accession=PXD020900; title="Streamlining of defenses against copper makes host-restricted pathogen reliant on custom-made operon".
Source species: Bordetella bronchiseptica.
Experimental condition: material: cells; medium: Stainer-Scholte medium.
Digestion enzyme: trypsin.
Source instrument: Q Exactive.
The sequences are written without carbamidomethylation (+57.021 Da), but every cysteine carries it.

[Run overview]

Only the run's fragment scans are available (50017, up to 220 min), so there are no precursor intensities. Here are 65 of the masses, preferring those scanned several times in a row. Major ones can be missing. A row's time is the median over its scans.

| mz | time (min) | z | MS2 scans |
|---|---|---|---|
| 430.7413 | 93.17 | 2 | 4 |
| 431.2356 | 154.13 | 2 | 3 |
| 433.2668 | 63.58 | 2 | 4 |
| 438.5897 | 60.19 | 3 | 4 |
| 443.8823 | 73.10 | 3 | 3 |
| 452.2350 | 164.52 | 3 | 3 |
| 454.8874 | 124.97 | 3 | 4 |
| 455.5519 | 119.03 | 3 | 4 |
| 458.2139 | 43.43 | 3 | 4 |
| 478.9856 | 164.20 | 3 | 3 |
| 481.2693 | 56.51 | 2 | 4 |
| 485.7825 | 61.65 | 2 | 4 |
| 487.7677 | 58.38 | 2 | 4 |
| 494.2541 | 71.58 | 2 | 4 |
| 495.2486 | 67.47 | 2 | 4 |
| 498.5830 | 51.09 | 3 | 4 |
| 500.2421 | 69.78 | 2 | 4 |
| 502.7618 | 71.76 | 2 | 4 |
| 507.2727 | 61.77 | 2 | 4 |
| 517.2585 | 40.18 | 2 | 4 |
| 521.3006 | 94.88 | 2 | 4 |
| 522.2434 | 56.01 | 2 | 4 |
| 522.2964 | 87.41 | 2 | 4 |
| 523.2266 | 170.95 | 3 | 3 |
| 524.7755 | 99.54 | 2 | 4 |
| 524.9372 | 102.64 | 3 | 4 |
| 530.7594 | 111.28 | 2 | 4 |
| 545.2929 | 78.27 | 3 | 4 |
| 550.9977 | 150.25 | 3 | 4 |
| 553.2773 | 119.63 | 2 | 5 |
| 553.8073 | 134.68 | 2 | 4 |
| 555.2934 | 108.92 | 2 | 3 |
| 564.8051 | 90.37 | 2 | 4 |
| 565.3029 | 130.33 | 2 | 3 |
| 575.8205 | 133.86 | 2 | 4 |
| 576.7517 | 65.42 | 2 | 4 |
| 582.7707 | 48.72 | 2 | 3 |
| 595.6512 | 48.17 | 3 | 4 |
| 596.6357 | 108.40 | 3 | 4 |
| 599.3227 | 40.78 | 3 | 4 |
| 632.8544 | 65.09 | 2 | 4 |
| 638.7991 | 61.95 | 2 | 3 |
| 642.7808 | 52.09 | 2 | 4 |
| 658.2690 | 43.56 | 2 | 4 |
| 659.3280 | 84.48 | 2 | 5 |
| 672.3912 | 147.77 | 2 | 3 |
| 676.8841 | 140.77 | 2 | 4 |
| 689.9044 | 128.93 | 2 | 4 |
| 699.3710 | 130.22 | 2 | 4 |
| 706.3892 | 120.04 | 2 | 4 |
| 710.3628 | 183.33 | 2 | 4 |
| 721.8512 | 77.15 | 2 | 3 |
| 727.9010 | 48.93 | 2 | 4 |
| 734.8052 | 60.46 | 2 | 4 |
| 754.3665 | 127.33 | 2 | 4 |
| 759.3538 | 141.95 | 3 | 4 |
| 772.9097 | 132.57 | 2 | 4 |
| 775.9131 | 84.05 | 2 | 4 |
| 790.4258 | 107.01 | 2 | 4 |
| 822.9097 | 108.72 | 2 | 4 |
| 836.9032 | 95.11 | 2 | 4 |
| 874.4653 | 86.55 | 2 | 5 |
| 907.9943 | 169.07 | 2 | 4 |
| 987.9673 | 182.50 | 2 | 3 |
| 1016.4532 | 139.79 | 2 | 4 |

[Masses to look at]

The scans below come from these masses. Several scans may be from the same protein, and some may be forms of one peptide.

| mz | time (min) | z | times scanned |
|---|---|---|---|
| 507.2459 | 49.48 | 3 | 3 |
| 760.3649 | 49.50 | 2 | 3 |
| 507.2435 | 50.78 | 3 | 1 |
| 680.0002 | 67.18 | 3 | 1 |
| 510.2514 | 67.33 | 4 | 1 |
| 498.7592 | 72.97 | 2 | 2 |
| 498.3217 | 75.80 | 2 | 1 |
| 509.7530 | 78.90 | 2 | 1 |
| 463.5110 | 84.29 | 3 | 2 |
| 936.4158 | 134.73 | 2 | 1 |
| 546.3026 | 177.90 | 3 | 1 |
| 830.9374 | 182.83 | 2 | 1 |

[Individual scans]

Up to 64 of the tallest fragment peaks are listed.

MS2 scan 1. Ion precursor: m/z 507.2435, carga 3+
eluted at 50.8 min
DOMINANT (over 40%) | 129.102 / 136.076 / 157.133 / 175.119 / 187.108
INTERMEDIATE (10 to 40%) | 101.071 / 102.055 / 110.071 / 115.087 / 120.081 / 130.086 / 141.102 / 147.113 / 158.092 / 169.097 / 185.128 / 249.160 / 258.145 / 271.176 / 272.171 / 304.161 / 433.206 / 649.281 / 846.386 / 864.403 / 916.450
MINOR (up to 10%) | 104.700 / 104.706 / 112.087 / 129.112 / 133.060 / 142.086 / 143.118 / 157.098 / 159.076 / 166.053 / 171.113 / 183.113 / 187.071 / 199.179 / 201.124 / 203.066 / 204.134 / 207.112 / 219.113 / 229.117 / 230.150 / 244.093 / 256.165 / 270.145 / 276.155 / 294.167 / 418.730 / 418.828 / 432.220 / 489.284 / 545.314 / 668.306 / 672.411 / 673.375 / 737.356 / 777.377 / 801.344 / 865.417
Assignments:
m/z 175.119: y1
m/z 304.161: y2
m/z 433.206: y3
m/z 649.281: y5
m/z 777.377: y6
m/z 864.403: y7
m/z 668.306: y11 2+
m/z 185.128: b2
m/z 158.092: y1-NH3
m/z 846.386: y7-H2O
m/z 157.133: a2
m/z 101.071: imm(Q)
m/z 102.055: imm(E)
m/z 112.087: imm(R-NH3)
m/z 129.112: imm(R)
Putative IDs:
#1 AIIDDQSKTDEER, confident
Source protein: Small ribosomal subunit protein uS14 (rpsN, Q7WRB0)

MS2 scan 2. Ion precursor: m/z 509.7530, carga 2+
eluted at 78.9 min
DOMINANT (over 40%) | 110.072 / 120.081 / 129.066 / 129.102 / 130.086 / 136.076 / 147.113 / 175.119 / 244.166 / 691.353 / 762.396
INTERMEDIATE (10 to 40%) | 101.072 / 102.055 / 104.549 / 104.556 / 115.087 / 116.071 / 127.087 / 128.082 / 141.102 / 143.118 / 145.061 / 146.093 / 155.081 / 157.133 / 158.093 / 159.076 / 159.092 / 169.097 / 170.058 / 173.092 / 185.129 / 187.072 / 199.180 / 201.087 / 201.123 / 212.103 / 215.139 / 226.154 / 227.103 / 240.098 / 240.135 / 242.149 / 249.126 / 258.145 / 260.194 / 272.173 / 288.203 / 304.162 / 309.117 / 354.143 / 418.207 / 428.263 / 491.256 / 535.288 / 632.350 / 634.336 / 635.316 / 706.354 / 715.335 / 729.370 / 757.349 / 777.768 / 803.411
Assignments:
m/z 175.119: y1
m/z 288.203: y2
m/z 635.316: y5
m/z 706.354: y6
m/z 803.411: y7
m/z 145.061: b2
m/z 158.093: y1-NH3
Putative IDs:
#1 GSAPAMTDLR, probable
Source protein: Tripartite tricarboxylate transporter family receptor (L490_3775, A0ABR4RIV4)
Another precursor seems to contribute: SGLAGTMQVR, charge 2, m/z 510.27; its peaks: b3 258.145, y5 634.336, y6 691.353, y7 762.396

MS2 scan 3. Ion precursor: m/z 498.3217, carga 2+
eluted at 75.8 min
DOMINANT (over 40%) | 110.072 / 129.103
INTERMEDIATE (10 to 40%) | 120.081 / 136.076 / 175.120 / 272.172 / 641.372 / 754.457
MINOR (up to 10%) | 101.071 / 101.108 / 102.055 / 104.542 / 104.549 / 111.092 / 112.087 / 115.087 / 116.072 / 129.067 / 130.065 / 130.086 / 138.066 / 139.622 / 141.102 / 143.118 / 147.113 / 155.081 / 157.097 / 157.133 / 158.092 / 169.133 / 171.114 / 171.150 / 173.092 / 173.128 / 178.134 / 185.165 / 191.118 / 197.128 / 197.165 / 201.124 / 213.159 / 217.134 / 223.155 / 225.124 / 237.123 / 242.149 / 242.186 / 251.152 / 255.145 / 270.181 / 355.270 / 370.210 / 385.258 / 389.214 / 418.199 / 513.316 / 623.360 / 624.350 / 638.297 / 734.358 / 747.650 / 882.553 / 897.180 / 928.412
Assignments:
m/z 175.120: y1
m/z 272.172: y2
m/z 385.258: y3
m/z 513.316: y4
m/z 641.372: y5
m/z 754.457: y6
m/z 882.553: y7
m/z 242.186: b2
m/z 355.270: b3
m/z 158.092: y1-NH3
m/z 255.145: y2-NH3
m/z 624.350: y5-NH3
m/z 370.210: int(LQQ)
m/z 101.071: imm(Q)
m/z 101.108: imm(K)
m/z 112.087: imm(R-NH3)
Putative IDs:
#1 LKLQQLPR, confident
Source protein: Small ribosomal subunit protein uS14 (rpsN, Q7WRB0)

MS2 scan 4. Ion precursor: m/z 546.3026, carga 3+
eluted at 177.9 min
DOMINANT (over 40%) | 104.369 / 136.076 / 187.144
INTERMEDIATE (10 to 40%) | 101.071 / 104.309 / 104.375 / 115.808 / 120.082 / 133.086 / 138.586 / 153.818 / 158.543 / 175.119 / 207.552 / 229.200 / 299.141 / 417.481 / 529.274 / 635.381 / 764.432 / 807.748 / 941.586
Assignments: no ion series assigned
Putative IDs: unknown

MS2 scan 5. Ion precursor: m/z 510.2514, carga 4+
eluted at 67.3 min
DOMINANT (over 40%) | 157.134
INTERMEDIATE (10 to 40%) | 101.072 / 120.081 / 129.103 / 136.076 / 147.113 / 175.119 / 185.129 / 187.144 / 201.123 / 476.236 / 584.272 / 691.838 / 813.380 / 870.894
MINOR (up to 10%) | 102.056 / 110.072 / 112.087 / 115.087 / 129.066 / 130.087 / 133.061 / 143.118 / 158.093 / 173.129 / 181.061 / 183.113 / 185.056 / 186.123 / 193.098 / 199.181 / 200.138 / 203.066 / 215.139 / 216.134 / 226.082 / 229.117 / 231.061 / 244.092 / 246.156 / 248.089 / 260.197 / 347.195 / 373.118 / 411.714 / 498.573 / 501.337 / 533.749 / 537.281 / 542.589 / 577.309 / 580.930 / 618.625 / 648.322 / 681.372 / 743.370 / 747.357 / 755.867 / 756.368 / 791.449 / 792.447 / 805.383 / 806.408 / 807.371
Assignments:
m/z 175.119: y1
m/z 246.156: y2
m/z 537.281: y4
m/z 347.195: y5 2+
m/z 411.714: y6 2+
m/z 476.236: y7 2+
m/z 533.749: y8 2+
m/z 584.272: y9 2+
m/z 648.322: y10 2+
m/z 691.838: y11 2+
m/z 755.867: y12 2+
m/z 813.380: y13 2+
m/z 542.589: y13 3+
m/z 870.894: y14 2+
m/z 580.930: y14 3+
m/z 618.625: y15 3+
m/z 185.129: b2
m/z 158.093: y1-NH3
m/z 747.357: y12-NH3 2+
m/z 157.134: a2
m/z 201.123: int(ID-CO)
m/z 203.066: int(DD-CO)
m/z 216.134: int(SK)
m/z 229.117: int(ID)
m/z 231.061: int(DD)
m/z 244.092: int(DQ)
m/z 101.072: imm(Q)
m/z 102.056: imm(E)
m/z 112.087: imm(R-NH3)
m/z 136.076: imm(Y)
m/z 756.368: y12 2+ iso1
Putative IDs:
#1 AIIDDQSKTDEERYQAR, confident
Source protein: Small ribosomal subunit protein uS14 (rpsN, Q7WRB0)

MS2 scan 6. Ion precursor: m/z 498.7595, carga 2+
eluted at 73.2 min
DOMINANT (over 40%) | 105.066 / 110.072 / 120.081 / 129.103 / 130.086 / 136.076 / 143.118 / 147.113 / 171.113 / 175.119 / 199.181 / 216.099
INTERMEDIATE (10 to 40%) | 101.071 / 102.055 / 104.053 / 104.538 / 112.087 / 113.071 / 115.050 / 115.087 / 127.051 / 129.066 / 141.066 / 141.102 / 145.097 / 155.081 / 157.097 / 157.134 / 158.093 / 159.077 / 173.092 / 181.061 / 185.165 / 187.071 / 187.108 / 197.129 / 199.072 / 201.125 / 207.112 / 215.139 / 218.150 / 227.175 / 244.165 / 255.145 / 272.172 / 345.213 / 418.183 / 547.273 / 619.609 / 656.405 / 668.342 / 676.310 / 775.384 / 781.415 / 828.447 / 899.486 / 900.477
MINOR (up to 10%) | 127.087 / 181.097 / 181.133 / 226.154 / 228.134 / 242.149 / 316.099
Assignments: no ion series assigned
Putative IDs: unassigned

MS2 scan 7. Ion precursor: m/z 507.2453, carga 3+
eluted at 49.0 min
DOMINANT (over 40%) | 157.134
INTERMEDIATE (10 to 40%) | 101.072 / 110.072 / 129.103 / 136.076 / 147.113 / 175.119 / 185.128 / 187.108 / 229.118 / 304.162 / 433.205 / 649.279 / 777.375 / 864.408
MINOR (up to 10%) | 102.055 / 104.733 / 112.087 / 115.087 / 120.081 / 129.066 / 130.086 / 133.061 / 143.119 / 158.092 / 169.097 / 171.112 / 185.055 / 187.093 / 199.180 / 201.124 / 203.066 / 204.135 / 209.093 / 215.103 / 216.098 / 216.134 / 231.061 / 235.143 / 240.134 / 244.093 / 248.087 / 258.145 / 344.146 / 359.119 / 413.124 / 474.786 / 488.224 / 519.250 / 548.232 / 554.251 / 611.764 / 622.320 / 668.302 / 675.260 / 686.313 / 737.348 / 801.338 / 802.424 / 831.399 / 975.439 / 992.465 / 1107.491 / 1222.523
Same precursor as scan 1, but 2 min earlier. The peaks in common include scan 1's b2, y1, y2, y3, y5, y6, y7 and y11 2+.
Assignments:
m/z 175.119: y1
m/z 304.162: y2
m/z 433.205: y3
m/z 548.232: y4
m/z 649.279: y5
m/z 777.375: y6
m/z 864.408: y7
m/z 992.465: y8
m/z 1107.491: y9
m/z 554.251: y9 2+
m/z 1222.523: y10
m/z 611.764: y10 2+
m/z 668.302: y11 2+
m/z 185.128: b2
m/z 158.092: y1-NH3
m/z 975.439: y8-NH3
m/z 488.224: y8-NH3 2+
m/z 157.134: a2
m/z 201.124: int(ID-CO)
m/z 203.066: int(DD-CO)
m/z 216.098: int(QS)
m/z 216.134: int(SK)
m/z 229.118: int(ID)
m/z 231.061: int(DD)
m/z 244.093: int(DQ)
m/z 344.146: int(IDD)
m/z 359.119: int(DDQ)
m/z 101.072: imm(Q)
m/z 102.055: imm(E)
m/z 112.087: imm(R-NH3)
Putative IDs:
#1 AIIDDQSKTDEER, confident
Source protein: Small ribosomal subunit protein uS14 (rpsN, Q7WRB0)

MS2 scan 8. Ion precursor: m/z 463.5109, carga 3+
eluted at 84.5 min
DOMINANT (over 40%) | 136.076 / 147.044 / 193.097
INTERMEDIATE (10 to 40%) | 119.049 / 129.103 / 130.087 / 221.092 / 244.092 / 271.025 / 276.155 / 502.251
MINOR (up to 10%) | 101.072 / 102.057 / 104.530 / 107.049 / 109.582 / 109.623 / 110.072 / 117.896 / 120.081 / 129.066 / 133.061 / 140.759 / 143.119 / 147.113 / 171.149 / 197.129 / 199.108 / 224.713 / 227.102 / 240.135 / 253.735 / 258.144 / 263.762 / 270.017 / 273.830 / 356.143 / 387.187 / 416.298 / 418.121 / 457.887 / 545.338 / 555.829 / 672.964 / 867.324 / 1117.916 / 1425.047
Assignments: no ion series assigned
Putative IDs: unidentified

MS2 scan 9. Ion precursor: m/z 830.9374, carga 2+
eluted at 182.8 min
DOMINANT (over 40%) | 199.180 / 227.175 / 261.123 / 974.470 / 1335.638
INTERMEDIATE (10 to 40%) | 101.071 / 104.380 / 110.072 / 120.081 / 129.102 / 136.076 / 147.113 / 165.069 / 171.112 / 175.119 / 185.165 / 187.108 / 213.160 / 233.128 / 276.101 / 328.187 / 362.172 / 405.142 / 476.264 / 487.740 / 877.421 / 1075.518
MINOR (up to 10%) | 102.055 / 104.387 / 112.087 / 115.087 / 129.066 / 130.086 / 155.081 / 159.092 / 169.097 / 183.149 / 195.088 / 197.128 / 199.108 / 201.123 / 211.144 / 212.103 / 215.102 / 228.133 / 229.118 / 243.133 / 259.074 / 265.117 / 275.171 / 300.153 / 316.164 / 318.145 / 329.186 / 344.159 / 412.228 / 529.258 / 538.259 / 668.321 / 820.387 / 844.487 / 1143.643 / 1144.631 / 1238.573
Assignments:
m/z 175.119: y1
m/z 476.264: y4
m/z 820.387: y8
m/z 877.421: y9
m/z 974.470: y10
m/z 487.740: y10 2+
m/z 1075.518: y11
m/z 538.259: y11 2+
m/z 1238.573: y12
m/z 1335.638: y13
m/z 668.321: y13 2+
m/z 227.175: b2
m/z 529.258: y11-H2O 2+
m/z 199.180: a2
m/z 101.071: int(GA-CO)
m/z 129.066: int(GA)
m/z 155.081: int(PG)
m/z 171.112: int(VA)
m/z 185.165: int(IV-CO)
m/z 197.128: int(VP)
m/z 199.108: int(TP)
m/z 212.103: int(PGG)
m/z 213.160: int(IV)
m/z 233.128: int(PY-CO)
m/z 261.123: int(PY)
m/z 265.117: int(YT)
m/z 344.159: int(PYT-H2O)
m/z 362.172: int(PYT)
m/z 112.087: imm(R-NH3)
m/z 136.076: imm(Y)
Putative IDs:
#1 LIVPYTPGGATDMVAR, confident
Source protein: Tripartite tricarboxylate transporter family receptor (L490_3775, A0ABR4RIV4)

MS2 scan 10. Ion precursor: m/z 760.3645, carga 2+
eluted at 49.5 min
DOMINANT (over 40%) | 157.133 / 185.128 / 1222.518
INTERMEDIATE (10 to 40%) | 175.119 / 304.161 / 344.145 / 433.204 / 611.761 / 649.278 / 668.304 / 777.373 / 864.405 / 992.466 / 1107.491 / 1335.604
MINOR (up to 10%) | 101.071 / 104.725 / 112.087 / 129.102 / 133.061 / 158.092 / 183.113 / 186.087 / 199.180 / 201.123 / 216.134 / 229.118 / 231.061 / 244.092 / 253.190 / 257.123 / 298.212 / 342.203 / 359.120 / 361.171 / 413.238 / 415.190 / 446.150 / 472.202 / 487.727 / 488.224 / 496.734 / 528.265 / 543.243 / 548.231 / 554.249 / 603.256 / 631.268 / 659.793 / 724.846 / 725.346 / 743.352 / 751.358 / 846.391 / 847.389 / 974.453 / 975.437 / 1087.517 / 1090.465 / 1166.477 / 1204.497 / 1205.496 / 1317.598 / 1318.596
The same neutral mass as scan 7, at another charge. Shared peaks include that scan's y6, y7, y8, y9, y9 2+, y10, y10 2+ and y11 2+.
Assignments:
m/z 175.119: y1
m/z 304.161: y2
m/z 433.204: y3
m/z 548.231: y4
m/z 649.278: y5
m/z 777.373: y6
m/z 864.405: y7
m/z 992.466: y8
m/z 496.734: y8 2+
m/z 1107.491: y9
m/z 554.249: y9 2+
m/z 1222.518: y10
m/z 611.761: y10 2+
m/z 1335.604: y11
m/z 668.304: y11 2+
m/z 724.846: y12 2+
m/z 185.128: b2
m/z 298.212: b3
m/z 413.238: b4
m/z 528.265: b5
m/z 743.352: b7
m/z 1087.517: b10
m/z 158.092: y1-NH3
m/z 415.190: y3-H2O
m/z 631.268: y5-H2O
m/z 846.391: y7-H2O
m/z 974.453: y8-H2O
m/z 975.437: y8-NH3
m/z 487.727: y8-H2O 2+
m/z 488.224: y8-NH3 2+
m/z 1090.465: y9-NH3
m/z 1204.497: y10-H2O
m/z 1205.496: y10-NH3
m/z 1317.598: y11-H2O
m/z 659.793: y11-NH3 2+
m/z 725.346: b7-H2O
m/z 157.133: a2
m/z 751.358: prec-H2O 2+
m/z 201.123: int(ID-CO)
m/z 216.134: int(SK)
m/z 229.118: int(ID)
m/z 231.061: int(DD)
m/z 244.092: int(DQ)
m/z 342.203: int(IID)
m/z 344.145: int(IDD)
m/z 359.120: int(DDQ)
m/z 446.150: int(DDQS)
m/z 472.202: int(IDDQ)
m/z 101.071: imm(Q)
m/z 112.087: imm(R-NH3)
m/z 1318.596: y11-H2O iso1
Putative IDs:
#1 AIIDDQSKTDEER, confident
Source protein: Small ribosomal subunit protein uS14 (rpsN, Q7WRB0)

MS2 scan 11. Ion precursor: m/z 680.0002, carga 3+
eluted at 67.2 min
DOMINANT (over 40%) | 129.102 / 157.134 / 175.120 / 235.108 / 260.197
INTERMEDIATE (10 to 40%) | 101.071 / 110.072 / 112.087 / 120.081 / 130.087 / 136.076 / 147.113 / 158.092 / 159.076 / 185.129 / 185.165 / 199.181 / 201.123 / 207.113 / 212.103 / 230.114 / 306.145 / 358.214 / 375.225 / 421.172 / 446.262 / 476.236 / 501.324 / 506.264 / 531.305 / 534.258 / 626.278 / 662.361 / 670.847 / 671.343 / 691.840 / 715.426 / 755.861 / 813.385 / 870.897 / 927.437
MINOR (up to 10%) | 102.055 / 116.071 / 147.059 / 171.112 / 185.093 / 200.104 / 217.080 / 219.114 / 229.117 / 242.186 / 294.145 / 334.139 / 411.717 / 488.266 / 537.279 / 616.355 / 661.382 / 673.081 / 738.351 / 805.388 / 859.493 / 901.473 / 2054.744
The same neutral mass as scan 5, at another charge and at about the same time. Recurring here: that scan's y1, y4, y6 2+, y7 2+, y11 2+, y12 2+, y13 2+ and y14 2+.
Assignments:
m/z 175.120: y1
m/z 537.279: y4
m/z 411.717: y6 2+
m/z 476.236: y7 2+
m/z 691.840: y11 2+
m/z 755.861: y12 2+
m/z 813.385: y13 2+
m/z 870.897: y14 2+
m/z 927.437: y15 2+
m/z 185.129: b2
m/z 158.092: y1-NH3
m/z 157.134: a2
m/z 101.071: imm(Q)
m/z 102.055: imm(E)
m/z 112.087: imm(R-NH3)
m/z 136.076: imm(Y)
Putative IDs:
#1 AIIDDQSKTDEERYQAR, confident
Source protein: Small ribosomal subunit protein uS14 (rpsN, Q7WRB0)

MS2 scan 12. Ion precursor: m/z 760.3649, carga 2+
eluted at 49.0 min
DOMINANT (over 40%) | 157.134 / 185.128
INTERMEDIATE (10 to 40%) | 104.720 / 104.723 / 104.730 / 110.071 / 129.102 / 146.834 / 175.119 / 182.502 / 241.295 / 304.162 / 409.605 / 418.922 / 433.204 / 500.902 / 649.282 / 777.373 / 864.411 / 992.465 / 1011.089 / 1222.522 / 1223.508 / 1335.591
Same precursor as scan 10. The peaks in common include that scan's y2, y3, y5, y6, y7, y8, y10 and y11.
Assignments:
m/z 175.119: y1
m/z 304.162: y2
m/z 433.204: y3
m/z 649.282: y5
m/z 777.373: y6
m/z 864.411: y7
m/z 992.465: y8
m/z 1222.522: y10
m/z 1335.591: y11
m/z 185.128: b2
m/z 157.134: a2
Putative IDs:
#1 AIIDDQSKTDEER, confident
Source protein: Small ribosomal subunit protein uS14 (rpsN, Q7WRB0)

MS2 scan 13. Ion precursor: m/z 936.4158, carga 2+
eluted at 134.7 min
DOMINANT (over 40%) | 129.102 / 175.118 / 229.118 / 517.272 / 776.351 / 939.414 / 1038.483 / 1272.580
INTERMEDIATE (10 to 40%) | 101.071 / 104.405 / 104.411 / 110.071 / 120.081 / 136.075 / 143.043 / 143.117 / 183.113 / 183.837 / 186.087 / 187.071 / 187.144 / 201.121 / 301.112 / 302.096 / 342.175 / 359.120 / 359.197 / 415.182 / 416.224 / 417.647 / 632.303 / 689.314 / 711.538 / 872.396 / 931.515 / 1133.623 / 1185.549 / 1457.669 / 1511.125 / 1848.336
Assignments:
m/z 175.118: y1
m/z 416.224: y4
m/z 517.272: y5
m/z 632.303: y6
m/z 689.314: y7
m/z 776.351: y8
m/z 939.414: y9
m/z 1038.483: y10
m/z 1185.549: y11
m/z 1272.580: y12
m/z 1457.669: y14
m/z 229.118: b2
m/z 415.182: b4
m/z 342.175: y3-NH3
m/z 201.121: a2
m/z 186.087: int(GQ)
m/z 187.071: int(DA)
m/z 301.112: int(DGQ)
m/z 302.096: int(DAD)
m/z 359.120: int(DADG)
m/z 101.071: imm(Q)
m/z 120.081: imm(F)
m/z 136.075: imm(Y)
Putative IDs:
#1 LDADGQSFVYSGDTGPSR, probable
Source protein: Beta-lactamase family protein (L490_4496, A0ABR4RLH1)

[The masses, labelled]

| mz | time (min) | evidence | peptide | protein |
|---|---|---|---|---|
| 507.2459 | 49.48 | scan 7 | AIIDDQSKTDEER | rpsN |
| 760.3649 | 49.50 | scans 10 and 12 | AIIDDQSKTDEER | rpsN |
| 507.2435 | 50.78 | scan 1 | AIIDDQSKTDEER | rpsN |
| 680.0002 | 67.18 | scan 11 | AIIDDQSKTDEERYQAR | rpsN |
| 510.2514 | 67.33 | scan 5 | AIIDDQSKTDEERYQAR | rpsN |
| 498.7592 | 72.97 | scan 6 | unlabelled | - |
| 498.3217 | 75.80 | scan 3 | LKLQQLPR | rpsN |
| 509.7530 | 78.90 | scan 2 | GSAPAMTDLR | Tripartite tricarboxylate transporter family receptor (A0ABR4RIV4) |
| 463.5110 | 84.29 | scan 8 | unlabelled | - |
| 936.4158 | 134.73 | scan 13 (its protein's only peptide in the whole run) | LDADGQSFVYSGDTGPSR | Beta-lactamase family protein (A0ABR4RLH1) (rests on one peptide) |
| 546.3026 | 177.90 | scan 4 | unlabelled | - |
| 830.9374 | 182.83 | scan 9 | LIVPYTPGGATDMVAR | Tripartite tricarboxylate transporter family receptor (A0ABR4RIV4) |

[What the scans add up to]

- Scans 1, 3, 5, 7, 10, 11 and 12: 3 peptides of Small ribosomal subunit protein uS14 (rpsN, Q7WRB0). These scans cover residues 29-53 of its 101 residues.
- Scans 2 and 9: 2 peptides of Tripartite tricarboxylate transporter family receptor (L490_3775, A0ABR4RIV4). These scans cover residues 47-62 and 199-208 of its 336 residues.